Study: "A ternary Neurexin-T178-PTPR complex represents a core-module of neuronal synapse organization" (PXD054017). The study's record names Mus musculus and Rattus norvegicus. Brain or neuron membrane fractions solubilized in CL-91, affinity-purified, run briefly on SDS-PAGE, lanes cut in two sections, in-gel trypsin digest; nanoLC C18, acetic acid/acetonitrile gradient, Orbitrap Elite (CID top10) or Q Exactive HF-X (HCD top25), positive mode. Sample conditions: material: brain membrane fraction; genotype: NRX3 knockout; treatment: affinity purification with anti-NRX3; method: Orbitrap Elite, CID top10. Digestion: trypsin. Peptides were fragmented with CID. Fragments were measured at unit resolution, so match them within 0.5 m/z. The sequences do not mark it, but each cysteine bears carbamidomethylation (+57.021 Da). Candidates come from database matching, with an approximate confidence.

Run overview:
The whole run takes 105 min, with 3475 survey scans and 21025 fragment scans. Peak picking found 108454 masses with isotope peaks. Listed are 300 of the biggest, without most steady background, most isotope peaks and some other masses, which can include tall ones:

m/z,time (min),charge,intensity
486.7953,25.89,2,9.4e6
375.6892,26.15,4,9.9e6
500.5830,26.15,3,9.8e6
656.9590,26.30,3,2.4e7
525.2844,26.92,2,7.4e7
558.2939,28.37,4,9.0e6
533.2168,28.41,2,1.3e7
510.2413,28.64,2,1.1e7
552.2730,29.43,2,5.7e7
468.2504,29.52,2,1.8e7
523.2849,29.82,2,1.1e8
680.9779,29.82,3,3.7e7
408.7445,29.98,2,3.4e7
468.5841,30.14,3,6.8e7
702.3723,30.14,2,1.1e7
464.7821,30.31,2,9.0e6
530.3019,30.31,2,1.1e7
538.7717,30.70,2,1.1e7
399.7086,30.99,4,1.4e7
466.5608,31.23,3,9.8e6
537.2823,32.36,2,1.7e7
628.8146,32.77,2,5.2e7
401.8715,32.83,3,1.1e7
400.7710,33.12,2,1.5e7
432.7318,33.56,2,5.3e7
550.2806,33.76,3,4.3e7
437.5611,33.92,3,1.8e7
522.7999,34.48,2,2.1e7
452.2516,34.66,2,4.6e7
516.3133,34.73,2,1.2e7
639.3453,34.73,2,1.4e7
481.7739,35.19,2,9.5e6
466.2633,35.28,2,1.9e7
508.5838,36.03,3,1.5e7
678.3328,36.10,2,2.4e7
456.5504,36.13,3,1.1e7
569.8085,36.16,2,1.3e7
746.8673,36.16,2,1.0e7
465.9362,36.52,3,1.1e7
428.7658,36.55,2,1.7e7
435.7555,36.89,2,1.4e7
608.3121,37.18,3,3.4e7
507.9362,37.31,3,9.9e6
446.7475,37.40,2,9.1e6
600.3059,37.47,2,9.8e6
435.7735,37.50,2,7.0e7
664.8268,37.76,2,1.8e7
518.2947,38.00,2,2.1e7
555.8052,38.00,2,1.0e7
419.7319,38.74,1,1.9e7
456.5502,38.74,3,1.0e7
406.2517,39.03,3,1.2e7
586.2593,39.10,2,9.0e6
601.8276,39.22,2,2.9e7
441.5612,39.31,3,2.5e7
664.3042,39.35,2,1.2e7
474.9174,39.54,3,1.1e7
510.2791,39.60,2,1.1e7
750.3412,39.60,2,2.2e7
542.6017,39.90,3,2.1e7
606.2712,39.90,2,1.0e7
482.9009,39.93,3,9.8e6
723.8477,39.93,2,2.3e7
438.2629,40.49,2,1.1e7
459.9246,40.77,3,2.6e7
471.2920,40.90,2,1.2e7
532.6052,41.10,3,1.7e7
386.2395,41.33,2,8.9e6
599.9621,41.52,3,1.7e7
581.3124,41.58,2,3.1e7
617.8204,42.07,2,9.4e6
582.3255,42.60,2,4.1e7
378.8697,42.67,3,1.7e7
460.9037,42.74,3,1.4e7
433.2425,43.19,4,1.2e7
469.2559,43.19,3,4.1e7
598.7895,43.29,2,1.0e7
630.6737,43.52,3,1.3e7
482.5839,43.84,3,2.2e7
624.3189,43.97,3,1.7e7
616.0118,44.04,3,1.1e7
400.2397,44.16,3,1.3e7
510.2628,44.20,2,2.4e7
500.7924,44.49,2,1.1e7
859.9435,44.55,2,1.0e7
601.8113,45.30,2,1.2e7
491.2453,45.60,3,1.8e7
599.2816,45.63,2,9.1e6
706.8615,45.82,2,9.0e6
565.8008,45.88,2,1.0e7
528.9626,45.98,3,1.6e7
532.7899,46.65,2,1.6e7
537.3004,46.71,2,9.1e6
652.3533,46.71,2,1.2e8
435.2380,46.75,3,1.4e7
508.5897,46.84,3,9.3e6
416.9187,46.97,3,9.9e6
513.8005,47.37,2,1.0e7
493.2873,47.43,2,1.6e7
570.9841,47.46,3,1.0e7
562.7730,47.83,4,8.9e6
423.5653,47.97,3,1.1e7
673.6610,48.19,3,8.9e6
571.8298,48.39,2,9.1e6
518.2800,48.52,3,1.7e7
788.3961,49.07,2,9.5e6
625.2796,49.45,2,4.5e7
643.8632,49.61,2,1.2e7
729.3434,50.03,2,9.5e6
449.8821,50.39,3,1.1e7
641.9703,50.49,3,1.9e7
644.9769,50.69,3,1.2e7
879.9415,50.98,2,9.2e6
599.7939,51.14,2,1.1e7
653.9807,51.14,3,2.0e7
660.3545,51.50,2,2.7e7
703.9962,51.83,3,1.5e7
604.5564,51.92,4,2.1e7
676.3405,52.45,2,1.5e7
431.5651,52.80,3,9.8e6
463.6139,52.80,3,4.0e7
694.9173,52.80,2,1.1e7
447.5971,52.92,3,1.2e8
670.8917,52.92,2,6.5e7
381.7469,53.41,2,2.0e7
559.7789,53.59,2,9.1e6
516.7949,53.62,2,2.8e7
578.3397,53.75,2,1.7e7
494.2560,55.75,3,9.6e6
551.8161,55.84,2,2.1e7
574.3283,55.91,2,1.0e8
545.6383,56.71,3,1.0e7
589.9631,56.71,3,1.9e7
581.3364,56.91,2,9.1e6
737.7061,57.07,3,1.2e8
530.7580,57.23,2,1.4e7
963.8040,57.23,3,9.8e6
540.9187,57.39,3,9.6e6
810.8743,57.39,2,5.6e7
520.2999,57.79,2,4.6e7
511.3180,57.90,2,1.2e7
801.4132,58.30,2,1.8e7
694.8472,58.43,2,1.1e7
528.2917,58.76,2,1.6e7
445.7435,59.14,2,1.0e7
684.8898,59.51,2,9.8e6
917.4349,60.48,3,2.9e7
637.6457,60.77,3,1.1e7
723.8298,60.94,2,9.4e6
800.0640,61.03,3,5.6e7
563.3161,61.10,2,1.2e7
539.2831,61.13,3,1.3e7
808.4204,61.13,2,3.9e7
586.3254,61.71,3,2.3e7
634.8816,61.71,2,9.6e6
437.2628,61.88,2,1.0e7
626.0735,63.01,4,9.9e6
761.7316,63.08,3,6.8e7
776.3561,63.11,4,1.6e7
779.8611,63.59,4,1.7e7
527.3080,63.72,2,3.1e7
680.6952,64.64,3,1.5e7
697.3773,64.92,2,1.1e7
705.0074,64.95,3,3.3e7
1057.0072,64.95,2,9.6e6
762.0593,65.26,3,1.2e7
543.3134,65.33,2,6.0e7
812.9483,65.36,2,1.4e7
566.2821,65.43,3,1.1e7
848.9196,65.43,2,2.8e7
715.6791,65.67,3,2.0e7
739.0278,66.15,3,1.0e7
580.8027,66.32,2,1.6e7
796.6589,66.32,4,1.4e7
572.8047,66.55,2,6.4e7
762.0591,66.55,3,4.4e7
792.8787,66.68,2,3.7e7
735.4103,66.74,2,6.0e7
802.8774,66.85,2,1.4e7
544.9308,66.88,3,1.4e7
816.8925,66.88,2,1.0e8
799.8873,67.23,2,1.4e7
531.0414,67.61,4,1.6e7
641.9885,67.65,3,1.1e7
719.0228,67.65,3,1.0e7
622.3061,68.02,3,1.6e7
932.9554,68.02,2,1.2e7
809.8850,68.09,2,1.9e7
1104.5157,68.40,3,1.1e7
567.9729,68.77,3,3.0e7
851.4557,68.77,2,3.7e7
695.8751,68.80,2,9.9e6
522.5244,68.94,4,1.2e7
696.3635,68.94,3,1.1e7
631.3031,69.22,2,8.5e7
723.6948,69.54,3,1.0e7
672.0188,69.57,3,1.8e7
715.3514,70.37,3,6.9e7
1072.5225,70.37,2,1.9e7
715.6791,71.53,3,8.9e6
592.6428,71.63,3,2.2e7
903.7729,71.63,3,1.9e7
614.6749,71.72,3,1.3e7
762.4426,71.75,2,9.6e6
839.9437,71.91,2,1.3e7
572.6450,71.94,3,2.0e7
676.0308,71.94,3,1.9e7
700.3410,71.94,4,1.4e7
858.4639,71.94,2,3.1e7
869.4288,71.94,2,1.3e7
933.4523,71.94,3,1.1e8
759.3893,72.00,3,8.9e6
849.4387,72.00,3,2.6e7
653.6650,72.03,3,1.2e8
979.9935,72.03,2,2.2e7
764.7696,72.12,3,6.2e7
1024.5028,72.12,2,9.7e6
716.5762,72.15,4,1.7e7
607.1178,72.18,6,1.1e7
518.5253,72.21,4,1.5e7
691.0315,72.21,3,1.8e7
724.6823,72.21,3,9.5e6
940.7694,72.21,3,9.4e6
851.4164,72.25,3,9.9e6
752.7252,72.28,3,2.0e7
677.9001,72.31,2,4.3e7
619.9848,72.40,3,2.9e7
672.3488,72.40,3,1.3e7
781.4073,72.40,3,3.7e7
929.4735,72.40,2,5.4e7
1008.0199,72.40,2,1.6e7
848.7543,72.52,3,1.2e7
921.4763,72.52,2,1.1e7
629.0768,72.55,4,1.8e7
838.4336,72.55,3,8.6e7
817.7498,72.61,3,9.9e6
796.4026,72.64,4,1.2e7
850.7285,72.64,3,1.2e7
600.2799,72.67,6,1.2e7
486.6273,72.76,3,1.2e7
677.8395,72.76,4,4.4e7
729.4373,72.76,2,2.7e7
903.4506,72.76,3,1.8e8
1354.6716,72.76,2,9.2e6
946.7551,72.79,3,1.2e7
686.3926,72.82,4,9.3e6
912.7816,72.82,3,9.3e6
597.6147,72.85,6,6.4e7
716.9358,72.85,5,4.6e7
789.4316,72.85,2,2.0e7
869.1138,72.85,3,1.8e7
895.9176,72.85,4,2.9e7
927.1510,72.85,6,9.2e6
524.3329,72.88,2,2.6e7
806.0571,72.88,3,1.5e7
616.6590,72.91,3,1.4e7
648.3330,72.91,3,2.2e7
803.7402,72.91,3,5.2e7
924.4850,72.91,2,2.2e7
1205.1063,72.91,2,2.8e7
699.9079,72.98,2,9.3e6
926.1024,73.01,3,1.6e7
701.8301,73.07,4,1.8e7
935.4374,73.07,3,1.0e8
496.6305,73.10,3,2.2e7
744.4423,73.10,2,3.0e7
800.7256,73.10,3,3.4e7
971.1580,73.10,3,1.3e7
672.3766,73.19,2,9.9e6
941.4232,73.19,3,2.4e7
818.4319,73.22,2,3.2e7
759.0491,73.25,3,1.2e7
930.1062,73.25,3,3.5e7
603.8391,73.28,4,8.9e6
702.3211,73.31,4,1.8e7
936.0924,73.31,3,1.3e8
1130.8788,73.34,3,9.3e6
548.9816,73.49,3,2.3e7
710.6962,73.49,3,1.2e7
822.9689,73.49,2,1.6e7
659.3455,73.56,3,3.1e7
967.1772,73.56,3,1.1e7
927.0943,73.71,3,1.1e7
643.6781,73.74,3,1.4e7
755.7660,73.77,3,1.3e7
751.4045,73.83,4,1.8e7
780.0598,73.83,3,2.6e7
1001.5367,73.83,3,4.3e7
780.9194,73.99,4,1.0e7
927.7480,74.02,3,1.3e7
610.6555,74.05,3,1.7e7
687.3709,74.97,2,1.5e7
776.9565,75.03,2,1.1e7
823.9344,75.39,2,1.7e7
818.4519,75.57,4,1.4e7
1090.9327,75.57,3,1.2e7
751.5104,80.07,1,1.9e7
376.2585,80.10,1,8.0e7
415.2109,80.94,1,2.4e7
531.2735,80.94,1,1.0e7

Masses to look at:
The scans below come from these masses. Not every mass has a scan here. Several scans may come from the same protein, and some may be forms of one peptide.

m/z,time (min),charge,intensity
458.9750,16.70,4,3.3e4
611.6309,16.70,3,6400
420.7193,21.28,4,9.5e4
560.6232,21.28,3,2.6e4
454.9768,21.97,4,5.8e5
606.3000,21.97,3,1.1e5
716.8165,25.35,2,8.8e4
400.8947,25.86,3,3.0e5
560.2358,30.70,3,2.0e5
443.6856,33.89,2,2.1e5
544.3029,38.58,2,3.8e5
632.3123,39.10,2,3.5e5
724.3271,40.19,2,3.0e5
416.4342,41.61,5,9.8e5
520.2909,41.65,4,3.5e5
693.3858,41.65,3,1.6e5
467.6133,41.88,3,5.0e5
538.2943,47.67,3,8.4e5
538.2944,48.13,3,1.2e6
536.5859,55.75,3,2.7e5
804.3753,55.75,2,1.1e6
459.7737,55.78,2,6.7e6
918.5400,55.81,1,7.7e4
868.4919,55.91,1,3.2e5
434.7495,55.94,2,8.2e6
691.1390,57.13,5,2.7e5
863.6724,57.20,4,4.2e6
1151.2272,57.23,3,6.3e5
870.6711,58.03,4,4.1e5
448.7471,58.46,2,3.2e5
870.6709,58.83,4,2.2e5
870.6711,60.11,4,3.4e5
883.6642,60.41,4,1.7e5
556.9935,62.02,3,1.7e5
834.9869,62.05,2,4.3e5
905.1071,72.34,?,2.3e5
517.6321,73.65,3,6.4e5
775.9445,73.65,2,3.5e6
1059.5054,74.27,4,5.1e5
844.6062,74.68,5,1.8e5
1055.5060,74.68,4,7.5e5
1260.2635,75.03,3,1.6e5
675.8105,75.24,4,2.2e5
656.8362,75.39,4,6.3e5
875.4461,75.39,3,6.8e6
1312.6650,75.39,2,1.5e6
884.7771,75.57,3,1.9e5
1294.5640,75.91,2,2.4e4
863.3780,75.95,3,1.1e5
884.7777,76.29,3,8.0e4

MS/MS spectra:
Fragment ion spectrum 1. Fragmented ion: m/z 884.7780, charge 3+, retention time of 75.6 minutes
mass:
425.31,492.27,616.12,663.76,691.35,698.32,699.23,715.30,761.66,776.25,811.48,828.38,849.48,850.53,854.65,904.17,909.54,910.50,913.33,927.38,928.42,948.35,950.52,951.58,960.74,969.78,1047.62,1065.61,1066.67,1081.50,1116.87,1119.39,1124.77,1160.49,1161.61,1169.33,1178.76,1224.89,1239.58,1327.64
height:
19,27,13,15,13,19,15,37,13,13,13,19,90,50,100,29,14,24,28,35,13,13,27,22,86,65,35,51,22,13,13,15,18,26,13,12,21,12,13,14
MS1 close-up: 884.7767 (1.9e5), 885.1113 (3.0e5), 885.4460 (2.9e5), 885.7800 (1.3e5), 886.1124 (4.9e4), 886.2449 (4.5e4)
Candidates, best first:
- DAEAS[Formyl]NVLVGEVDFLDTPFIAFVR (confidence 25%)
- [Formyl]-DAEASNVLVGEVDFLDTPFIAFVR (confidence 10%)
- something unlisted (confidence 65%)
Interpreted peaks, assuming the first:
y7 2+: 425.31
y4: 492.27
b6: 616.12
b7-NH3: 698.32
b7: 715.30
b8: 828.38
y7: 849.48
y7 M+1: 850.53
y15-H2O 2+: 854.65
y16-H2O 2+: 904.17
b9-NH3: 910.50
y16 2+: 913.33
b9: 927.38
b9 M+1: 928.42
y8: 950.52
y17-H2O 2+: 960.74
y17 2+: 969.78
y9: 1065.61
y9 M+1: 1066.67
b20 2+: 1081.50
b21 2+: 1116.87
y20-H2O 2+: 1124.77
y21 2+: 1169.33
y10: 1178.76
b23 2+: 1239.58
b13: 1327.64

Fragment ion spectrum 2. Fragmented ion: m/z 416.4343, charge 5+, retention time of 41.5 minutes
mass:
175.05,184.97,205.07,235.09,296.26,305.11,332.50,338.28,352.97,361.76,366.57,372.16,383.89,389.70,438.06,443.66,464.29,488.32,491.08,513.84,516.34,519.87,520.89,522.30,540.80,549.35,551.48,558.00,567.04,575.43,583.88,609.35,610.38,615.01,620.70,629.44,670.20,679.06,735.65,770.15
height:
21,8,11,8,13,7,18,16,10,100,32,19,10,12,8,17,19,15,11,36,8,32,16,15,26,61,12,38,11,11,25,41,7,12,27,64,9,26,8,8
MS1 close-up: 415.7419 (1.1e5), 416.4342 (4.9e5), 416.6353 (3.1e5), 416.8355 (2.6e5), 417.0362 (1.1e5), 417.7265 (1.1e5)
Candidates, best first:
- KPIGSLHHGLGCVLSLPHR (confidence 99%)
Interpreted peaks:
y1: 175.05
y3 2+: 205.07
y5 2+: 305.11
y6 2+: 361.76
b11 3+: 366.57
b9 2+: 464.29
y9 2+ or b15 3+: 519.87
y4: 522.30
b11 2+: 549.35
y5: 609.35
y5 M+1: 610.38
b12 2+: 629.44
b13 2+: 679.06
b14 2+: 735.65
b15-H2O 2+: 770.15

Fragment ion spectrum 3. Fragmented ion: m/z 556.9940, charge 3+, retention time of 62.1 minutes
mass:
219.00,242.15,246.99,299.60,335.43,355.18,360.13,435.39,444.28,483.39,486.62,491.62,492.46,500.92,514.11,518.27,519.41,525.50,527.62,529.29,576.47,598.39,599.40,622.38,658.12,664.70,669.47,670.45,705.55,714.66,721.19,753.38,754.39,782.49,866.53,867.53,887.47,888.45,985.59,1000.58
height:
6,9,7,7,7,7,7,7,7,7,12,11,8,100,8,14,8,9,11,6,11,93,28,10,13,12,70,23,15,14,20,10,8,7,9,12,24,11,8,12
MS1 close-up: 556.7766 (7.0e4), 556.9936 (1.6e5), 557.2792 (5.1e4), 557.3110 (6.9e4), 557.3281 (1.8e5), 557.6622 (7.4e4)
Candidates, best first:
- LQLYGPTNIAPIIQK (confidence 99%)
Interpreted peaks:
b2: 242.15
y5 2+: 299.60
y6 2+: 335.43
b3: 355.18
b8-H2O 2+: 435.39
b8 2+: 444.28
y4-H2O: 483.39
b9 2+: 500.92
b4: 518.27
y11 2+: 576.47
y5: 598.39
y5 M+1: 599.40
y12 2+: 658.12
y6: 669.47
y6 M+1: 670.45
y13-H2O 2+: 705.55
y13 2+: 714.66
y7: 782.49
b8: 887.47
b8 M+1: 888.45
b9: 1000.58

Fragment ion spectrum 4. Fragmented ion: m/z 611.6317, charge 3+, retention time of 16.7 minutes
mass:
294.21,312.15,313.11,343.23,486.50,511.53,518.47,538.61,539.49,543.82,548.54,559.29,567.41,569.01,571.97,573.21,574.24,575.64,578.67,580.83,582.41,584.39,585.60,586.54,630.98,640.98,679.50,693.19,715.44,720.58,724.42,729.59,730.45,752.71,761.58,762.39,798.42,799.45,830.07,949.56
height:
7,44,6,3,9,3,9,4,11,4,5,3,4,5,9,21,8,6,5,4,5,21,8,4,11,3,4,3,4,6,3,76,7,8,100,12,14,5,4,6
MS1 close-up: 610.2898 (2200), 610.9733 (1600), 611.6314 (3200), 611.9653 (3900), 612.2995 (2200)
Candidates, best first:
- ARDTEPKPGLHGM[Oxidation]DHR (confidence 95%)
Interpreted peaks:
y2-H2O: 294.21
y2: 312.15
b3: 343.23
y9 2+: 518.47
b5: 573.21
y4: 574.24
y10 2+: 582.41
y11 2+: 630.98
b14-H2O 2+ or b14-NH3 2+: 752.71
b14 2+: 761.58
b7: 798.42
b7 M+1: 799.45
b15 2+: 830.07

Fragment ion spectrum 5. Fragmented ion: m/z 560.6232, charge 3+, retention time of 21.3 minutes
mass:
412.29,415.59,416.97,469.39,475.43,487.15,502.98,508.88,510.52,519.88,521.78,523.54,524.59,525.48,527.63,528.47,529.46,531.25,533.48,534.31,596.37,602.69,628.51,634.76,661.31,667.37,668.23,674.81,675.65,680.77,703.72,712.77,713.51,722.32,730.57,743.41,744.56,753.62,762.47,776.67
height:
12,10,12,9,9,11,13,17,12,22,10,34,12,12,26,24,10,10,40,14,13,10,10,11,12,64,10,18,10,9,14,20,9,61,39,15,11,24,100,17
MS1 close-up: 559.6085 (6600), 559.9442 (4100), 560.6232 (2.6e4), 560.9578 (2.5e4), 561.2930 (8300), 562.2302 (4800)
Candidates, best first:
- GVVRPSM[Oxidation]SQCSSLKK (confidence 99%)
Interpreted peaks:
b4: 412.29
y8 2+: 469.39
y4: 475.43
b6: 596.37
y11 2+: 634.76
y12 2+: 712.77
y6: 722.32
b7: 743.41
y13 2+: 762.47

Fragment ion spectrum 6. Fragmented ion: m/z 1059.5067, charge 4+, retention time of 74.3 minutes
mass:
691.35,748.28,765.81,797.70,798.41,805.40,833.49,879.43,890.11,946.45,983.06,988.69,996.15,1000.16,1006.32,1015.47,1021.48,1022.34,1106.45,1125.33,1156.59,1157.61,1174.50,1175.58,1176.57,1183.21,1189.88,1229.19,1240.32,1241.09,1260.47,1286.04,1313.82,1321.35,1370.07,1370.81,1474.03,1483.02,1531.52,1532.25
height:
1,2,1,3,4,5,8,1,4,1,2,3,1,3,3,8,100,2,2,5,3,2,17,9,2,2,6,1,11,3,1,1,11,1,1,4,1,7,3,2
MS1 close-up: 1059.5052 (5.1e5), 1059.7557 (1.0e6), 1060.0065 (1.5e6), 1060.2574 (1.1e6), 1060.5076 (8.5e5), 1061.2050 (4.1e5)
Candidates, best first:
- FILGEEDDSPAPPQLFTELDELLAVDGQEM[Oxidation]EWKETAR (confidence 90%)
Interpreted peaks:
y12 2+: 748.28
y14 2+: 833.49
y15 2+: 890.11
b9: 1006.32
y26 3+: 1021.48
y19 2+: 1125.33
b11-H2O: 1156.59
b11-H2O M+1: 1157.61
b11: 1174.50
b11 M+1: 1175.58
y20 2+: 1189.88
y21 2+: 1240.32
y22 2+: 1313.82
y25 2+: 1483.02
y26 2+: 1531.52

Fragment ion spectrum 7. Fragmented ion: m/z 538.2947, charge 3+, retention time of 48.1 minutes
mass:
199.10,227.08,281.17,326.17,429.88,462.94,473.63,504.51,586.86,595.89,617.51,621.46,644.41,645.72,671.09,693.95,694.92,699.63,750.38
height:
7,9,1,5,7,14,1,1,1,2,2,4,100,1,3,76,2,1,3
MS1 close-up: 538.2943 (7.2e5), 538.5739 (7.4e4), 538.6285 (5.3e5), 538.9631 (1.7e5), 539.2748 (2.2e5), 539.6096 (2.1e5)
Candidates, best first:
- LIVPSEFKPT[Formyl]SPNR (confidence 15%)
- LIVPS[Formyl]EFKPTSPNR (confidence 10%)
- LIVPSEFKPTS[Formyl]PNR (confidence 10%)
- something unlisted (confidence 65%)
Interpreted peaks, assuming the first:
a2: 199.10
b2: 227.08
b3: 326.17
y12 3+: 462.94
b6-H2O: 621.46
y11 2+: 644.41
y12 2+: 693.95
y13 2+: 750.38

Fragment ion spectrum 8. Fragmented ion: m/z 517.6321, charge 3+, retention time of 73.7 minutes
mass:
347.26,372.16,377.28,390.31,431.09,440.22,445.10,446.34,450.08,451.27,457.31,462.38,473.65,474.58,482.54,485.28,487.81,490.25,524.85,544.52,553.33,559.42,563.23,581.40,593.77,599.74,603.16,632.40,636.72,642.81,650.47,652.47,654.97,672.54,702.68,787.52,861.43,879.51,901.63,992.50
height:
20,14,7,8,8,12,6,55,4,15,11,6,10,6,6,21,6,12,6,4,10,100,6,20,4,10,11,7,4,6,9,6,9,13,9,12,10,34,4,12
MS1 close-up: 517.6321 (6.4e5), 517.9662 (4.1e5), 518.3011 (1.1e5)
Candidates, best first:
- EIFLFNDLLVVTK (confidence 99%)
Interpreted peaks:
y3: 347.26
b3-H2O: 372.16
b3: 390.31
b7 2+: 440.22
y4: 446.34
y8 2+: 451.27
b4-H2O: 485.28
b8-H2O 2+: 487.81
y9 2+: 524.85
b9-H2O 2+: 544.52
b9 2+: 553.33
y5: 559.42
y10 2+: 581.40
b10-H2O 2+: 593.77
b10 2+: 603.16
b5-H2O: 632.40
b5: 650.47
b11 2+: 652.47
y11 2+: 654.97
y6: 672.54
y12-H2O 2+ or b12 2+: 702.68
y7: 787.52
b7-H2O: 861.43
b7: 879.51
y8: 901.63
b8: 992.50

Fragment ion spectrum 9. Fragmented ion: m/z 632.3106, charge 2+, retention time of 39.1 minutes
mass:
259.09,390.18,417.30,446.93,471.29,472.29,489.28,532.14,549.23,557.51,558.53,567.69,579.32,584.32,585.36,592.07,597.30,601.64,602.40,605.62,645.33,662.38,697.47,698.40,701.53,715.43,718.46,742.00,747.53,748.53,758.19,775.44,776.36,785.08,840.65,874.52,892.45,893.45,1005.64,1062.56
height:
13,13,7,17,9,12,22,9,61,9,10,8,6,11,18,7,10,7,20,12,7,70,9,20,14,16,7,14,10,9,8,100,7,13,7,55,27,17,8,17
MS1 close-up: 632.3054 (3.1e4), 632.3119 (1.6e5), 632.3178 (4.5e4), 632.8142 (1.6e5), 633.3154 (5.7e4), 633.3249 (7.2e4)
Candidates, best first:
- NSGMVILNQCK (confidence 99%)
Interpreted peaks:
b3: 259.09
b4: 390.18
y3-H2O: 417.30
b5-H2O: 471.29
b5-NH3: 472.29
b5: 489.28
y4: 549.23
b6-H2O: 584.32
b6-NH3: 585.36
b6: 602.40
y5-NH3: 645.33
y5: 662.38
b7-H2O: 697.47
b7-NH3: 698.40
b7: 715.43
y6: 775.44
y6 M+1: 776.36
y7: 874.52
y8: 1005.64
y9: 1062.56

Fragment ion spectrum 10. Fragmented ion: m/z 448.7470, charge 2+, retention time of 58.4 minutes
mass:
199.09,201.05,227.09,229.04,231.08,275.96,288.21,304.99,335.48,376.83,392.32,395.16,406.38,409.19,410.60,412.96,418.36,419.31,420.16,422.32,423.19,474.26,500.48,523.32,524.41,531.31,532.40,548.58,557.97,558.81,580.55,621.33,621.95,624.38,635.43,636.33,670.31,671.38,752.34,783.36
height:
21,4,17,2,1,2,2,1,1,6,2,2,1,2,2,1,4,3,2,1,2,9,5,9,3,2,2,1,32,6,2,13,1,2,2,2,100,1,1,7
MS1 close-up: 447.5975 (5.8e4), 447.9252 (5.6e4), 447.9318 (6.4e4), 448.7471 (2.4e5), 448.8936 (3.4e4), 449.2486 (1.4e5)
Candidates, best first:
- LLFNFS[Formyl]K (confidence 90%)
Interpreted peaks:
a2: 199.09
b2: 227.09
y4: 523.32
y4 M+1: 524.41
y5: 670.31
y5 M+1: 671.38
y6: 783.36

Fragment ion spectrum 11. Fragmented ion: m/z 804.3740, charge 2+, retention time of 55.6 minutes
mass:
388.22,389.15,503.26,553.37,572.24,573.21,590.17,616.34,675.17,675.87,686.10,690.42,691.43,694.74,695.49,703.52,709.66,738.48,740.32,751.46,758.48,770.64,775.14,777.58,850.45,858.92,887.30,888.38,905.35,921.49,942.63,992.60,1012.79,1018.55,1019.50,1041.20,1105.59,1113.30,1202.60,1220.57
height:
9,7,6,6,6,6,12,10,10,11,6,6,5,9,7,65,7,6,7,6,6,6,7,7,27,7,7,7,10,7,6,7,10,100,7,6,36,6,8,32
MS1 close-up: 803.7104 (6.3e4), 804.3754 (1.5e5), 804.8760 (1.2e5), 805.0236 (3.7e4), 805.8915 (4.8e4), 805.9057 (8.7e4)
Candidates, best first:
- NSWDSPAFSNDVIR (confidence 99%)
Interpreted peaks:
b3: 388.22
b4: 503.26
y10 2+: 553.37
b5-H2O: 572.24
b5: 590.17
y5: 616.34
y6: 703.52
b7-H2O: 740.32
y7: 850.45
b8-H2O: 887.30
b8-NH3: 888.38
b8: 905.35
y8: 921.49
y9: 1018.55
y9 M+1: 1019.50
y10: 1105.59
y11-H2O: 1202.60
y11: 1220.57

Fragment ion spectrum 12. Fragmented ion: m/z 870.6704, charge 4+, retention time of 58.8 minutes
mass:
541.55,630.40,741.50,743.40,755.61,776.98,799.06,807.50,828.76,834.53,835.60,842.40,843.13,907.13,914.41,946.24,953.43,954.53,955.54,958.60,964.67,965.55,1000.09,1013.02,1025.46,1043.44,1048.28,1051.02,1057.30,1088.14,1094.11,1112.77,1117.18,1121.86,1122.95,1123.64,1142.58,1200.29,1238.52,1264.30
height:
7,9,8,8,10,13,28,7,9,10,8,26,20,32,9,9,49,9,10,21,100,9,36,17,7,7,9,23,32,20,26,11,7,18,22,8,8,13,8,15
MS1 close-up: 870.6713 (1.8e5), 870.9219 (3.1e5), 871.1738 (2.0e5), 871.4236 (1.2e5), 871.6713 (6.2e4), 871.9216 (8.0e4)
Candidates, best first:
- ISENYSDKSDVENADESSS[Formyl]SILKPLISPAAER (confidence 35%)
- ISENYSDKSDVENADESS[Formyl]SSILKPLISPAAER (confidence 25%)
- ISENYSDKSDVENADESSSS[Formyl]ILKPLISPAAER (confidence 15%)
- ISENYSDKSDVENADES[Formyl]SSSILKPLISPAAER (confidence 10%)
Interpreted peaks, assuming the first:
y10 2+: 541.55
y6: 630.40
b13 2+: 741.50
y7: 743.40
y14 2+: 755.61
b14 2+: 776.98
y15 2+: 799.06
b15 2+: 834.53
y16 2+: 842.40
y17 2+: 907.13
y9: 953.43
y9 M+1: 954.53
y18-H2O 2+: 955.54
y27 3+: 958.60
y18 2+: 964.67
y19 2+: 1000.09
y28 3+: 1013.02
b19 2+: 1043.44
y29 3+: 1051.02
y20 2+: 1057.30
y30 3+: 1094.11
y21-H2O 2+: 1112.77
y21 2+: 1121.86
y31 3+: 1122.95
b22 2+: 1200.29
b11: 1238.52
b23 2+: 1264.30

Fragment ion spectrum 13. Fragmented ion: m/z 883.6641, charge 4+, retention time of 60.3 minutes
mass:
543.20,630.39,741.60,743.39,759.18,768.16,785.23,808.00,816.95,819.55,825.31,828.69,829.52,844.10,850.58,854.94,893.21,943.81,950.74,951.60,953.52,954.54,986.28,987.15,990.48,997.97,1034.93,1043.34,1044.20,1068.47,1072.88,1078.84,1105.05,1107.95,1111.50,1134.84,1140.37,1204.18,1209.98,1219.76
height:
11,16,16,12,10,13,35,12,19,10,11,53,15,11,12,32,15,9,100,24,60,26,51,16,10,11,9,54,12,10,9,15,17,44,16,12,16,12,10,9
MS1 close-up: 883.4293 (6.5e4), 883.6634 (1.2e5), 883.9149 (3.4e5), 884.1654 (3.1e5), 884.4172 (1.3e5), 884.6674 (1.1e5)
Candidates, best first: no reliable match

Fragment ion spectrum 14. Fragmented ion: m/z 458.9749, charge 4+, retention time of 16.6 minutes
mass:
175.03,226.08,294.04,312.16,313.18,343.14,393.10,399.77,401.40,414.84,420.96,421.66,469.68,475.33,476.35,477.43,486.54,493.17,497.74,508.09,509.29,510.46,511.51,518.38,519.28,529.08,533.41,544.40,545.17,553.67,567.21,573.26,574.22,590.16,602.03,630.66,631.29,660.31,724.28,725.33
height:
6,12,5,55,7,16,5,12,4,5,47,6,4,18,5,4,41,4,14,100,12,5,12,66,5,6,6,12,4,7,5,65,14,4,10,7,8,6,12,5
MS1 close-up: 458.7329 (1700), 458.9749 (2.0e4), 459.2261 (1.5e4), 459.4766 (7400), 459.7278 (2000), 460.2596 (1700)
Same neutral mass as scan 4, in a different charge state and at about the same time. Shared peaks include that scan's b3, b5, y2, y4 and y9 2+.
Candidates, best first:
- ARDTEPKPGLHGM[Oxidation]DHR (confidence 99%)
Interpreted peaks:
y1: 175.03
y2: 312.16
b3: 343.14
b7 2+: 399.77
y11 3+ or b12 3+: 420.96
y13 3+: 497.74
b14 3+: 508.09
y9 2+: 518.38
b10 2+: 533.41
b5: 573.26
y4: 574.22
b11 2+: 602.03
y5: 631.29

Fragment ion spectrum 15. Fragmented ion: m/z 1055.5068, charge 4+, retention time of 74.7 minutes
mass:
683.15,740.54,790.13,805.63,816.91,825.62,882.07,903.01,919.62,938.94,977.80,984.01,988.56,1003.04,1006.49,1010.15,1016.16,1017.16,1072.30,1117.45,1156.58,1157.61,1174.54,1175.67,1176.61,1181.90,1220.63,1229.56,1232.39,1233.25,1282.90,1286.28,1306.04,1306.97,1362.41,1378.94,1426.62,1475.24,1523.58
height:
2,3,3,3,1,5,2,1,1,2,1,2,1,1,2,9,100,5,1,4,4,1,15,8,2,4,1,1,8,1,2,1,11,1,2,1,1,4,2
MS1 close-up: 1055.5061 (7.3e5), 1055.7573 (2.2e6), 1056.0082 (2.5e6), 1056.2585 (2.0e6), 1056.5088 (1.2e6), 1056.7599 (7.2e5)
Relative to scan 6, this peptide measures about 16.00 Da lighter. Recurring here: that scan's b11. Moved by the same mass, divided by the ion's charge: that scan's y12 2+ to 740.54, y14 2+ to 825.62, y19 2+ to 1117.45, y20 2+ to 1181.90, y21 2+ to 1232.39.
Candidates, best first:
- FILGEEDDSPAPPQLFTELDELLAVDGQEMEWKETAR (confidence 99%)
Interpreted peaks:
y11 2+: 683.15
y12 2+: 740.54
y14 2+: 825.62
y26-H2O 3+: 1010.15
y26 3+: 1016.16
y19 2+: 1117.45
b11-H2O: 1156.58
b11-H2O M+1: 1157.61
b11: 1174.54
b11 M+1: 1175.67
y20 2+: 1181.90
y21 2+: 1232.39
y34 3+: 1282.90
y22 2+: 1306.04
y26 2+: 1523.58

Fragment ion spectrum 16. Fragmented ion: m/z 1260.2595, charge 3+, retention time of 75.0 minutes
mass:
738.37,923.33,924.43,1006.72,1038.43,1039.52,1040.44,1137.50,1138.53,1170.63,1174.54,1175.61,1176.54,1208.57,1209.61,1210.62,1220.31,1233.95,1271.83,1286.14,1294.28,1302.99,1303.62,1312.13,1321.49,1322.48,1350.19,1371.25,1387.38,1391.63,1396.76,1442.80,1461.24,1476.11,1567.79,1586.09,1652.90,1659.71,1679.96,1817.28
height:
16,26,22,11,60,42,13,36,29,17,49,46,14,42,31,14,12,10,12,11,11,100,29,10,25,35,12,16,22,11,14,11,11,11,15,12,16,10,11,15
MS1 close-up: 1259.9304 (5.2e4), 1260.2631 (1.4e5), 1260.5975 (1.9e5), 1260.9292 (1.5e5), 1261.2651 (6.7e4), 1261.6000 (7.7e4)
Candidates, best first:
- FILGEEDDSPAPPQ[Deamidated]LFTELDELLAVDGQEM[Oxidation]EWK (confidence 60%)
- something unlisted (confidence 40%)
Interpreted peaks:
y5: 738.37
y7: 923.33
y8: 1038.43
y8 M+1: 1039.52
y9: 1137.50
y9 M+1: 1138.53
b11: 1174.54
b11 M+1: 1175.61
y10: 1208.57
y10 M+1: 1209.61
b23 2+: 1286.14
y22-H2O 2+: 1294.28
y22 2+: 1302.99
y11 or b24 2+: 1321.49
b25 2+: 1371.25
y24 2+: 1387.38
b29 2+: 1586.09
b30 2+: 1659.71
b32 2+: 1817.28

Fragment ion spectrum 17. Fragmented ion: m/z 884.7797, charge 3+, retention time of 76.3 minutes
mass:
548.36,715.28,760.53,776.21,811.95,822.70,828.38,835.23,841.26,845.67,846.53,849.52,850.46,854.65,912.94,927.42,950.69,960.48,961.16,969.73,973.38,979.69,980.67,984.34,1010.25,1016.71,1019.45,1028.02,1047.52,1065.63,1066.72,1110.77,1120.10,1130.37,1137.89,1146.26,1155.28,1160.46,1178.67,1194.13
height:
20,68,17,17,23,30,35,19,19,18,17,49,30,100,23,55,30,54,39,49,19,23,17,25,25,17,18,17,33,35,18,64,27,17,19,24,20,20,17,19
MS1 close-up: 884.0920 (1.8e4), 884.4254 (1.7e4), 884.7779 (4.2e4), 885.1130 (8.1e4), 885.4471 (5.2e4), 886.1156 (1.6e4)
Candidates, best first:
- [Formyl]-DAEASNVLVGEVDFLDTPFIAFVR (confidence 25%)
- DAEAS[Formyl]NVLVGEVDFLDTPFIAFVR (confidence 10%)
- something unlisted (confidence 65%)
Interpreted peaks, assuming the first:
b7: 715.28
b8: 828.38
y14 2+: 835.23
y7: 849.52
y7 M+1: 850.46
y16 2+: 912.94
b9: 927.42
y8: 950.69
y17 2+: 969.73
b10: 984.34
y18-H2O 2+: 1010.25
y18 2+: 1019.45
y9-H2O: 1047.52
y9: 1065.63
y9 M+1: 1066.72
y21-H2O 2+: 1146.26
y21 2+: 1155.28
y10: 1178.67

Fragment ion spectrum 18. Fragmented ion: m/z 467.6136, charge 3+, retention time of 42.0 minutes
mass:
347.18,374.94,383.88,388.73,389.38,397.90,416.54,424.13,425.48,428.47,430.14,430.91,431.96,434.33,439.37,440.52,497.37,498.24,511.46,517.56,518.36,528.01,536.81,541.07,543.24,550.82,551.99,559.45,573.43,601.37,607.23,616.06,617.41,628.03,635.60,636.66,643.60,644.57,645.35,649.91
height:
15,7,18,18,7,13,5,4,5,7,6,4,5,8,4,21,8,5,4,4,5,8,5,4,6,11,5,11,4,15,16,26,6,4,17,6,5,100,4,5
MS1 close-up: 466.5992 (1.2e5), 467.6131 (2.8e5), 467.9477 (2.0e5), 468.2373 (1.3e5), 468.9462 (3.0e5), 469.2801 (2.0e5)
Candidates, best first:
- IGLNLFNKKPEK (confidence 55%)
- something unlisted (confidence 45%)
Interpreted peaks:
b5: 511.46
y9 2+: 559.45
y10 2+: 616.06
y11-H2O 2+: 635.60
y11 2+: 644.57

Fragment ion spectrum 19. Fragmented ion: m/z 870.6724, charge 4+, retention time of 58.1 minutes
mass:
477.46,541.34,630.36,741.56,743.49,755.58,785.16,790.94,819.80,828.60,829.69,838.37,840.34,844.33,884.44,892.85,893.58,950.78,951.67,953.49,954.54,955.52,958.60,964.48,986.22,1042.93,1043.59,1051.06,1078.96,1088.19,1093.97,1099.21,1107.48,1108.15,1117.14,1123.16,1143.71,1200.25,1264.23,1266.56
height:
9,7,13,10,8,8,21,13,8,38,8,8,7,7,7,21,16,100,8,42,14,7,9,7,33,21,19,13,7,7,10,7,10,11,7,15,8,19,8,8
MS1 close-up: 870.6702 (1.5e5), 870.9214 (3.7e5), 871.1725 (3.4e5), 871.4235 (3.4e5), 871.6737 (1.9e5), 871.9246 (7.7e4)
Candidates, best first:
- [Formyl]-ISENYSDKSDVENADESSSSILKPLISPAAER (confidence 25%)
- IS[Formyl]ENYSDKSDVENADESSSSILKPLISPAAER (confidence 20%)
- ISENYS[Formyl]DKSDVENADESSSSILKPLISPAAER (confidence 20%)
- ISENYSDKS[Formyl]DVENADESSSSILKPLISPAAER (confidence 20%)
- something unlisted (confidence 15%)
Interpreted peaks, assuming the first:
y9 2+: 477.46
y10 2+: 541.34
y6: 630.36
y14 2+: 741.56
y7: 743.49
b13 2+: 755.58
y15 2+: 785.16
b14 2+: 790.94
y16 2+: 828.60
y17 2+: 892.85
y18 2+: 950.78
y9: 953.49
y9 M+1: 954.54
y19 2+: 986.22
y20 2+: 1042.93
y21 2+: 1107.48
b21 2+: 1143.71
b22 2+: 1200.25
b23 2+: 1264.23
b11: 1266.56

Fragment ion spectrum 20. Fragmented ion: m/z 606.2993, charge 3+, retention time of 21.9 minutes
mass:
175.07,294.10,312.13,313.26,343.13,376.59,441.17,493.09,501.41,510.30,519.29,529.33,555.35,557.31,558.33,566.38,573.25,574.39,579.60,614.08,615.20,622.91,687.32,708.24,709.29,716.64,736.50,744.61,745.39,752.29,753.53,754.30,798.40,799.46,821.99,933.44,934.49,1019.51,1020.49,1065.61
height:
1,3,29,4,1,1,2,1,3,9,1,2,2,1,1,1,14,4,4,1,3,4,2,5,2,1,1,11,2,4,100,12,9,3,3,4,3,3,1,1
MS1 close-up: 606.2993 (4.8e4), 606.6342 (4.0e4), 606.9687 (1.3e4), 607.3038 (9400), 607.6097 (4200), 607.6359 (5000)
Compared with scan 14, this peptide measures about 15.99 Da lighter. The peaks in common include scan 14's b3, b5 and y2. Moved by the same mass, divided by the ion's charge: scan 14's y5 to 615.20, y9 2+ to 510.30.
Candidates, best first:
- ARDTEPKPGLHGMDHR (confidence 99%)
Interpreted peaks:
y2-H2O: 294.10
y2: 312.13
b3: 343.13
y9-H2O 2+: 501.41
y9 2+: 510.30
b5: 573.25
y5: 615.20
y11 2+: 622.91
b14-H2O 2+: 744.61
y6: 752.29
b14 2+: 753.53
b7: 798.40
b7 M+1: 799.46
b15 2+: 821.99
y9: 1019.51
y9 M+1: 1020.49

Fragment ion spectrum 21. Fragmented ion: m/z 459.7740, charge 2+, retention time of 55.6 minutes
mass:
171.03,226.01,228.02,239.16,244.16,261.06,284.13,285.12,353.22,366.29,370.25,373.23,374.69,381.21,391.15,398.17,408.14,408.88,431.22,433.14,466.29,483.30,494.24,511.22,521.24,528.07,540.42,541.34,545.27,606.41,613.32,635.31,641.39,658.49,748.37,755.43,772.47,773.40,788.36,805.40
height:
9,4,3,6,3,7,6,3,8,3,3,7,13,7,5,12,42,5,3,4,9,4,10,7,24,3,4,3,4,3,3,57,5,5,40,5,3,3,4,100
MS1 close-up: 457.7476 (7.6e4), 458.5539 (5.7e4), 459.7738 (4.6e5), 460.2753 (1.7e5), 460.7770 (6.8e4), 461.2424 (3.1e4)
Candidates, best first:
- IGLNLFNK (confidence 99%)
Interpreted peaks:
b2: 171.03
y2-NH3: 244.16
y2: 261.06
b3: 284.13
y6 2+: 374.69
b4-NH3: 381.21
y3-NH3: 391.15
b4: 398.17
y3: 408.14
a5: 483.30
b5-NH3: 494.24
b5: 511.22
y4: 521.24
y5: 635.31
b6-NH3: 641.39
y6: 748.37
b7-NH3: 755.43
b7: 772.47
y7-NH3: 788.36
y7: 805.40

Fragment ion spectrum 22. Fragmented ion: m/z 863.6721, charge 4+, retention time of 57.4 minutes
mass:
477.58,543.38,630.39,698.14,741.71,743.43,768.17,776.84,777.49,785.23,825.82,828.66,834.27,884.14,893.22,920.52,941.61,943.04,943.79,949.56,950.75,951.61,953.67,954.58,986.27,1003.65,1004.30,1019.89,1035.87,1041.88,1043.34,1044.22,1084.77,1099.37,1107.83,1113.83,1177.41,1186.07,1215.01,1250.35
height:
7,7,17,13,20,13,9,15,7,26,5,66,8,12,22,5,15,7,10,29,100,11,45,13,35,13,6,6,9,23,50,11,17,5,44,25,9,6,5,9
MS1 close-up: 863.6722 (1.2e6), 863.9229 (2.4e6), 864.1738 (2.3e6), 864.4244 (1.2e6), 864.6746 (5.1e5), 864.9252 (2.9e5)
Candidates, best first:
- ISENYSDKSDVENADESSSSILKPLISPAAER (confidence 99%)
Interpreted peaks:
y9 2+: 477.58
y5: 543.38
y6: 630.39
y13 2+: 698.14
y14 2+ or b13 2+: 741.71
y7: 743.43
b14 2+: 776.84
y15 2+: 785.23
y16 2+: 828.66
y17-H2O 2+: 884.14
y17 2+: 893.22
b26 3+ or y18-H2O 2+: 941.61
y27 3+: 949.56
y18 2+: 950.75
y9: 953.67
y9 M+1: 954.58
y19 2+ or b18 2+: 986.27
y28 3+: 1003.65
y29 3+: 1041.88
y20 2+: 1043.34
y30 3+: 1084.77
y21 2+: 1107.83
y31 3+: 1113.83
b22 2+: 1186.07
y23 2+: 1215.01
b23 2+: 1250.35

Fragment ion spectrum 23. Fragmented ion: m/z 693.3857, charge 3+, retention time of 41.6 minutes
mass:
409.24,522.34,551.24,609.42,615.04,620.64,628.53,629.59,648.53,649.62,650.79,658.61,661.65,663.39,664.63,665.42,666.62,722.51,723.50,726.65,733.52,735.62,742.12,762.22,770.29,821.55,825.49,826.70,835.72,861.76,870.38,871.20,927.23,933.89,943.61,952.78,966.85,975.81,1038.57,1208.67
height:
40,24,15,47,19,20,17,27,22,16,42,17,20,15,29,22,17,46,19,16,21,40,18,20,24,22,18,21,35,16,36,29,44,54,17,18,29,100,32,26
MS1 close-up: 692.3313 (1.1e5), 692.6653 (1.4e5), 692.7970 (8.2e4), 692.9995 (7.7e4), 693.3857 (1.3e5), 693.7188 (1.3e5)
Same neutral mass as scan 2, at another charge and at about the same time. Shared peaks include scan 2's b12 2+, b14 2+, y4 and y5.
Candidates, best first:
- KPIGSLHHGLGCVLSLPHR (confidence 99%)
Interpreted peaks:
y3: 409.24
y4: 522.34
y5: 609.42
b12 2+: 629.59
y18 3+: 650.79
y6: 722.51
y6 M+1: 723.50
b14-H2O 2+: 726.65
b7: 733.52
b14 2+: 735.62
y13 2+: 742.12
y7: 821.55
b16-H2O 2+: 826.70
b16 2+: 835.72
y16 2+ or b8: 870.38
y17 2+: 927.23
b18-H2O 2+: 943.61
b18 2+: 952.78
y18 2+: 975.81
y9: 1038.57
y11: 1208.67

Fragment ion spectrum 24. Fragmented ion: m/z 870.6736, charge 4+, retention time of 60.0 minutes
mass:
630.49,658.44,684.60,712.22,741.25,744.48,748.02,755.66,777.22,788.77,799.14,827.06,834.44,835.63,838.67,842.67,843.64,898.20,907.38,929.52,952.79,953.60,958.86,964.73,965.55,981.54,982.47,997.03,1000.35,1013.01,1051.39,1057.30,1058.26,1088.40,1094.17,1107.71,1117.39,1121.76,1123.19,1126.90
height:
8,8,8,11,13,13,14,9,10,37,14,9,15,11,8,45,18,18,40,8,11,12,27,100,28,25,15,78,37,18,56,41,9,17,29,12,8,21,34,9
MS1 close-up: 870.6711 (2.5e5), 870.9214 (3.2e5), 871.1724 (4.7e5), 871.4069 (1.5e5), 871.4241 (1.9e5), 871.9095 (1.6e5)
Candidates, best first:
- ISENYSDKSDVENADESSSSILKPLIS[Formyl]PAAER (confidence 45%)
- ISENYSDKSDVENADESSSS[Formyl]ILKPLISPAAER (confidence 15%)
- ISENYSDKSDVENADESSS[Formyl]SILKPLISPAAER (confidence 10%)
- ISENYSDKSDVENADESS[Formyl]SSILKPLISPAAER (confidence 5%)
- something unlisted (confidence 25%)
Interpreted peaks, assuming the first:
y6: 658.44
b12 2+: 684.60
y14 2+: 755.66
y15 2+: 799.14
y16 2+: 842.67
y17 2+: 907.38
y18 2+: 964.73
y9: 981.54
y9 M+1: 982.47
y19 2+: 1000.35
y28 3+: 1013.01
y20 2+: 1057.30
y21 2+: 1121.76
y31 3+: 1123.19

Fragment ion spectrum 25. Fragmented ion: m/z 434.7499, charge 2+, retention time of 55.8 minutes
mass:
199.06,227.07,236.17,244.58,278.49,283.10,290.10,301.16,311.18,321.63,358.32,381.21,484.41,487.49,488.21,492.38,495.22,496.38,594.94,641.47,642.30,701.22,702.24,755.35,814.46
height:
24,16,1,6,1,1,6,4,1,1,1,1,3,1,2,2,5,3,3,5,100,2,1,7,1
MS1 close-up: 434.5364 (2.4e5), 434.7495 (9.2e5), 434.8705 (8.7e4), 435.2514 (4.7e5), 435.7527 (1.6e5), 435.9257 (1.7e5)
Compared with scan 10, the neutral mass is about 27.99 Da lighter. The peaks in common include that scan's b2. Shifted by that mass: scan 10's y4 to 495.22, y5 to 642.30, y6 to 755.35.
Candidates, best first:
- LLFNFSK (confidence 99%)
Interpreted peaks:
a2: 199.06
b2: 227.07
y3: 381.21
b4: 488.21
y4: 495.22
y5: 642.30
y6: 755.35

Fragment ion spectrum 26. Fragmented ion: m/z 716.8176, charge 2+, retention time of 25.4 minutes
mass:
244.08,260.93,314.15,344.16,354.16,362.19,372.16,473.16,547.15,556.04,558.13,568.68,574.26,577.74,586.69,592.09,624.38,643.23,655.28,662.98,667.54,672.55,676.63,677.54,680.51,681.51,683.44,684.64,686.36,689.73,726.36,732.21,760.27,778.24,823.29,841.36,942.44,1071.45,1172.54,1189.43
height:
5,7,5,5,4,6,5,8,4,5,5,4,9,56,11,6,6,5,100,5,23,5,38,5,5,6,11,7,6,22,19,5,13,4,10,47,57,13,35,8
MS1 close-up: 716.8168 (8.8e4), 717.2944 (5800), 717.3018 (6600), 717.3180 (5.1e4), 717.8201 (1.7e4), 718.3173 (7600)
Candidates, best first:
- METETS[Formyl]APGEQPK (confidence 90%)
Interpreted peaks:
y2: 244.08
b2: 260.93
b3-H2O: 344.16
y3-H2O: 354.16
b3: 362.19
y3: 372.16
b4-H2O: 473.16
y5: 558.13
b5-H2O: 574.26
y11-H2O 2+: 577.74
y11 2+: 586.69
b5: 592.09
y6: 655.28
y7: 726.36
b7-H2O: 760.27
b7: 778.24
y8-H2O: 823.29
y8: 841.36
y9: 942.44
y10: 1071.45
y11: 1172.54
b11: 1189.43

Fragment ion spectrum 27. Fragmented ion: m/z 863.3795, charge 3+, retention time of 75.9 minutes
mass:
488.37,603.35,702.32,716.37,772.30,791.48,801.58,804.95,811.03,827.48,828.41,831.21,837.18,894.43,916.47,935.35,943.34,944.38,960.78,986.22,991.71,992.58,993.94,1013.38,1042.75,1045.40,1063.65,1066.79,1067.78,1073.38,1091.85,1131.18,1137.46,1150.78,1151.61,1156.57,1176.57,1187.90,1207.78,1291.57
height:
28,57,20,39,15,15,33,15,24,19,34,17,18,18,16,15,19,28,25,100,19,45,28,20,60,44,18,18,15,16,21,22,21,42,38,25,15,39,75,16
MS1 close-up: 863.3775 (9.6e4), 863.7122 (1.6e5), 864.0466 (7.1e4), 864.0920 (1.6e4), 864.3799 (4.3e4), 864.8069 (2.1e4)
Candidates, best first:
- DVLDCVVDEMDFSAM[Oxidation]ELDEALR (confidence 99%)
Interpreted peaks:
y4: 488.37
y5 or b5: 603.35
b6: 702.32
y6: 716.37
y13 2+: 772.30
b7: 801.58
y7-H2O: 827.48
y14 2+: 837.18
y15 2+: 894.43
b8: 916.47
y16 2+: 944.38
y8: 992.58
b9: 1045.40
y9: 1063.65
y18 2+: 1073.38
y19 2+: 1131.18
y10: 1150.78
y10 M+1: 1151.61
b10: 1176.57
y20 2+: 1187.90
b21 2+: 1207.78
b11: 1291.57

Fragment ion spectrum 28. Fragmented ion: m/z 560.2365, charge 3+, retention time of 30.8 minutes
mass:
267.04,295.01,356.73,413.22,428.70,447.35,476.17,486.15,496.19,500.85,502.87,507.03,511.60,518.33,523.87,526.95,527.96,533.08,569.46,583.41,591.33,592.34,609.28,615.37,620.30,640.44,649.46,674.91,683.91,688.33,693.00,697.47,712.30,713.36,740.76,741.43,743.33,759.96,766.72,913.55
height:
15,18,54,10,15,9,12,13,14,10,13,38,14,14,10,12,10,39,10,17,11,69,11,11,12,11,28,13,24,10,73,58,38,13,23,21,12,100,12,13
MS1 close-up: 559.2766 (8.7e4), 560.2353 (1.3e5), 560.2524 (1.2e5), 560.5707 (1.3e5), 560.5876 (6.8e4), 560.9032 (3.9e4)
Candidates, best first:
- M[Oxidation]FSNPDN[Deamidated]GSPAMTHR (confidence 98%)
Interpreted peaks:
b2: 295.01
y6 2+: 356.73
y3: 413.22
y8 2+: 428.70
y9 2+: 486.15
b4: 496.19
b10-H2O 2+: 523.87
b10 2+: 533.08
y11 2+: 592.34
y5: 615.37
y12 2+: 649.46
y13 2+: 693.00
y6: 712.30
y6 M+1: 713.36
y14 2+: 766.72

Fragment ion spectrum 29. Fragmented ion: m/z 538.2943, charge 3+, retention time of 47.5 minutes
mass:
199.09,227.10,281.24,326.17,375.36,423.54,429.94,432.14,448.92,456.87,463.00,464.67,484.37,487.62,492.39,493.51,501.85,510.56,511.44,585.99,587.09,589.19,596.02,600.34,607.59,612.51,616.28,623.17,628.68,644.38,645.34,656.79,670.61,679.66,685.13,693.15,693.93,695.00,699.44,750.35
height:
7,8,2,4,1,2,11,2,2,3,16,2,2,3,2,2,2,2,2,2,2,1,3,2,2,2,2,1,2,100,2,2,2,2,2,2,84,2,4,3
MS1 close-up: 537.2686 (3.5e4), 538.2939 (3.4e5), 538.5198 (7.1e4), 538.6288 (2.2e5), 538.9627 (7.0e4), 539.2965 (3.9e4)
Candidates, best first:
- LIVPSEFKPTS[Formyl]PNR (confidence 55%)
- LIVPSEFKPT[Formyl]SPNR (confidence 20%)
- something unlisted (confidence 25%)
Interpreted peaks, assuming the first:
a2: 199.09
b2: 227.10
b3: 326.17
y11 3+: 429.94
y12 3+: 463.00
y8 2+: 487.62
y10 2+: 596.02
y11 2+: 644.38
y12 2+: 693.93
y6: 699.44
y13 2+: 750.35

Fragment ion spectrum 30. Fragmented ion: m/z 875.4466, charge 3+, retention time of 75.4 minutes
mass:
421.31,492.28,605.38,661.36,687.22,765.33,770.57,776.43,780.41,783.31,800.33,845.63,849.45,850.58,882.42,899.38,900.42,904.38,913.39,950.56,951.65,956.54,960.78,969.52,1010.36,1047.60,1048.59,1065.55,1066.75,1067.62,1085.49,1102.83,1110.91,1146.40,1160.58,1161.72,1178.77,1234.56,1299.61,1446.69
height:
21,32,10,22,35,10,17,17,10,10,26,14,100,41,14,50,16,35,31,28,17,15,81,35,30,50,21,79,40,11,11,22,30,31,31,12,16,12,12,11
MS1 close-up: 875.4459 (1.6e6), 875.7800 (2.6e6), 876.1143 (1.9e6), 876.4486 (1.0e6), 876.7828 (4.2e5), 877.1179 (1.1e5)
Candidates, best first:
- DAEASNVLVGEVDFLDTPFIAFVR (confidence 99%)
Interpreted peaks:
y3: 421.31
y4: 492.28
y5: 605.38
b7: 687.22
y13 2+: 770.57
b15 2+: 780.41
b8-NH3: 783.31
b8: 800.33
y7: 849.45
y7 M+1: 850.58
b9-NH3: 882.42
b9: 899.38
b9 M+1: 900.42
y16 2+: 913.39
y8: 950.56
y8 M+1: 951.65
b10: 956.54
y17 2+: 969.52
b19 2+ or y18-H2O 2+: 1010.36
y9: 1065.55
y9 M+1: 1066.75
b11: 1085.49
b21 2+: 1102.83
y10-H2O: 1160.58
y10-H2O M+1: 1161.72
y10: 1178.77
b13: 1299.61
b14: 1446.69

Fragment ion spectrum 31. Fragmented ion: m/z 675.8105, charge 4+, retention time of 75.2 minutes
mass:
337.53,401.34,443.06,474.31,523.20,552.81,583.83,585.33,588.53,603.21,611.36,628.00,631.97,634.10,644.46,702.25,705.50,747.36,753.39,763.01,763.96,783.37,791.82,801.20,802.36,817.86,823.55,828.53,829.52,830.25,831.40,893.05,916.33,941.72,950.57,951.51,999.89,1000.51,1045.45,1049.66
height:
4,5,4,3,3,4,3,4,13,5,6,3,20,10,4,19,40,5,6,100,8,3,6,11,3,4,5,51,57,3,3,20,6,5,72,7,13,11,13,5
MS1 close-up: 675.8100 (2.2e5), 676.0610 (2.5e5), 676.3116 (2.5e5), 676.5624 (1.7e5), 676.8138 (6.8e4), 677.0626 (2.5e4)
Against scan 27, the neutral mass is about 112.10 Da heavier. Recurring here: scan 27's b6, b7, b8 and b9. Shifted by that mass, divided by the ion's charge: that scan's y13 2+ to 828.53 (y14 2+ here), y14 2+ to 893.05 (y15 2+ here), y15 2+ to 950.57 (y16 2+ here).
Candidates, best first:
- DVLDCVVDEMDFSAMELDEALRK (confidence 99%)
Interpreted peaks:
b4: 443.06
y10 2+: 588.53
b5: 603.21
y11 2+: 631.97
y16 3+: 634.10
b6: 702.25
y12 2+: 705.50
y13 2+: 763.01
b7-H2O: 783.37
b7: 801.20
b7 M+1: 802.36
y14 2+: 828.53
y21 3+: 829.52
y15 2+: 893.05
b8: 916.33
y16 2+: 950.57
y17 2+: 999.89
b9: 1045.45
y18 2+: 1049.66

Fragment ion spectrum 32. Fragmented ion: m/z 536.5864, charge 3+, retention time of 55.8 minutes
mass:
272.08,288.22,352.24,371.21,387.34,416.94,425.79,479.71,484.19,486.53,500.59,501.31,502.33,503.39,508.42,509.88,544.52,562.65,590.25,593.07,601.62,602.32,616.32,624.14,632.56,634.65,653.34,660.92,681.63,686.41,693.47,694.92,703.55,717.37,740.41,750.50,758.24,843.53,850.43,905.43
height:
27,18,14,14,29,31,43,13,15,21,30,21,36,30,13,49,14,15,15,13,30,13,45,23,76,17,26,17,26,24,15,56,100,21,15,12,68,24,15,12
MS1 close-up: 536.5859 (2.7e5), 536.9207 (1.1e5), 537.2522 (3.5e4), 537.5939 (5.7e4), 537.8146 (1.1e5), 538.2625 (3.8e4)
The same neutral mass as scan 11, in a different charge state and at about the same time. Recurring here: scan 11's b5, b8, y5, y6 and y7.
Candidates, best first:
- NSWDSPAFSNDVIR (confidence 99%)
Interpreted peaks:
y2: 288.22
y6 2+: 352.24
y3: 387.34
y7 2+: 425.79
y4: 502.33
y9 2+: 509.88
b5: 590.25
y5: 616.32
b12 2+: 660.92
y6-NH3: 686.41
y6: 703.55
b13 2+: 717.37
b7: 758.24
y7: 850.43
b8: 905.43

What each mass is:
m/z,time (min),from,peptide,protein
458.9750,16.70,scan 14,ARDTEPKPGLHGM[Oxidation]DHR,Iqsec1
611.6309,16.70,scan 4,ARDTEPKPGLHGM[Oxidation]DHR,Iqsec1
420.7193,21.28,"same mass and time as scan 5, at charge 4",GVVRPSM[Oxidation]SQCSSLKK,Iqsec1
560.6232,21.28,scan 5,GVVRPSM[Oxidation]SQCSSLKK,Iqsec1
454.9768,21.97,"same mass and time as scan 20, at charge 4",ARDTEPKPGLHGMDHR,Iqsec1
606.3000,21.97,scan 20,ARDTEPKPGLHGMDHR,Iqsec1
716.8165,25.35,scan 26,METETS[Formyl]APGEQPK,Slc4a4
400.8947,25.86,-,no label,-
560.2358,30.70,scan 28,M[Oxidation]FSNPDN[Deamidated]GSPAMTHR,Slc4a4
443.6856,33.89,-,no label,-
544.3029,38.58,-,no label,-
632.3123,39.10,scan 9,NSGMVILNQCK,Cpne4
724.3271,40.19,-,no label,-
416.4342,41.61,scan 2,KPIGSLHHGLGCVLSLPHR,Iqsec1
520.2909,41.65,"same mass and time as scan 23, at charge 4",KPIGSLHHGLGCVLSLPHR,Iqsec1
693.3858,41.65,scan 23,KPIGSLHHGLGCVLSLPHR,Iqsec1
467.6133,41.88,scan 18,IGLNLFNKKPEK (uncertain),"Iqsec1 (or a close relative), if the peptide is right"
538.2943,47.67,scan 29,LIVPSEFKPTS[Formyl]PNR (uncertain),"Slc4a4, if the peptide is right"
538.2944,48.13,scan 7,LIVPSEFKPT[Formyl]SPNR (only a guess),"Slc4a4, if the peptide is right"
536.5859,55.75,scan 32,NSWDSPAFSNDVIR,Iqsec1
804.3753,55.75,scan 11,NSWDSPAFSNDVIR,Iqsec1
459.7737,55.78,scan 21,IGLNLFNK,Iqsec1 (or a close relative)
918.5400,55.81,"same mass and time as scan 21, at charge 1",IGLNLFNK,Iqsec1 (or a close relative)
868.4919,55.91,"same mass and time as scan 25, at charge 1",LLFNFSK,Slc4a4
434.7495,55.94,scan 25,LLFNFSK,Slc4a4
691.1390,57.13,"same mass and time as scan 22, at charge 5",ISENYSDKSDVENADESSSSILKPLISPAAER,Slc4a4
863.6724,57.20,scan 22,ISENYSDKSDVENADESSSSILKPLISPAAER,Slc4a4
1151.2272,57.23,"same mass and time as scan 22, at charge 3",ISENYSDKSDVENADESSSSILKPLISPAAER,Slc4a4
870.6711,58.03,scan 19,[Formyl]-ISENYSDKSDVENADESSSSILKPLISPAAER (only a guess),"Slc4a4, if the peptide is right"
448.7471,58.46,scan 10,LLFNFS[Formyl]K,Slc4a4
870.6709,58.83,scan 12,ISENYSDKSDVENADESSS[Formyl]SILKPLISPAAER (site uncertain),Slc4a4
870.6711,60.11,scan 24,ISENYSDKSDVENADESSSSILKPLIS[Formyl]PAAER (only a guess),"Slc4a4, if the peptide is right"
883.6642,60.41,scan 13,no label,-
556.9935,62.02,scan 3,LQLYGPTNIAPIIQK,Cpne4
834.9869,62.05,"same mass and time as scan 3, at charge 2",LQLYGPTNIAPIIQK,Cpne4
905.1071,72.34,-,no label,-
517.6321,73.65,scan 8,EIFLFNDLLVVTK,Iqsec1
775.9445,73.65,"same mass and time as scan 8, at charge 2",EIFLFNDLLVVTK,Iqsec1
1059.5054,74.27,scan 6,FILGEEDDSPAPPQLFTELDELLAVDGQEM[Oxidation]EWKETAR,Slc4a4
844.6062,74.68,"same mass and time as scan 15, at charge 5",FILGEEDDSPAPPQLFTELDELLAVDGQEMEWKETAR,Slc4a4
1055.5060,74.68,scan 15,FILGEEDDSPAPPQLFTELDELLAVDGQEMEWKETAR,Slc4a4
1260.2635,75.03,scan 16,FILGEEDDSPAPPQ[Deamidated]LFTELDELLAVDGQEM[Oxidation]EWK (uncertain),"Slc4a4, if the peptide is right"
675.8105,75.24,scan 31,DVLDCVVDEMDFSAMELDEALRK,Iqsec1
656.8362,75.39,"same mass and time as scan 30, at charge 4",DAEASNVLVGEVDFLDTPFIAFVR,Slc4a4
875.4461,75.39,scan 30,DAEASNVLVGEVDFLDTPFIAFVR,Slc4a4
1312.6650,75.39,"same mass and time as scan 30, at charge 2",DAEASNVLVGEVDFLDTPFIAFVR,Slc4a4
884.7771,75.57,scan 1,DAEAS[Formyl]NVLVGEVDFLDTPFIAFVR (only a guess),"Slc4a4, if the peptide is right"
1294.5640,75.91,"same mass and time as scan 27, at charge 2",DVLDCVVDEMDFSAM[Oxidation]ELDEALR,Iqsec1
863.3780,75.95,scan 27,DVLDCVVDEMDFSAM[Oxidation]ELDEALR,Iqsec1
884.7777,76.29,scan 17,[Formyl]-DAEASNVLVGEVDFLDTPFIAFVR (only a guess),"Slc4a4, if the peptide is right"

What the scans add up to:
- Scans 2, 4, 5, 8, 11, 14, 20, 21, 23, 27, 31 and 32: 8 peptides of IQ motif and SEC7 domain-containing protein 1 (Iqsec1, Q8R0S2, Mus musculus). These scans cover residues 274-289, 509-522, 528-535, 586-608, 731-749, 775-787 and 879-893 of its 961 residues. 1 of the peptides could also come from a close relative. Scan 18 may belong here too.
- Scans 3 and 9: 2 peptides of Copine-4 (Cpne4, Q8BLR2, Mus musculus). These scans cover residues 279-289 and 405-419 of its 557 residues.
- Scans 6, 10, 12, 15, 22, 25, 26, 28 and 30: 6 peptides of Electrogenic sodium bicarbonate cotransporter 1 (Slc4a4, O88343, Mus musculus). These scans cover residues 60-91, 94-130, 237-251, 281-304, 538-544 and 857-869 of its 1079 residues. Scans 1, 7, 16, 17, 19, 24 and 29 may belong here too.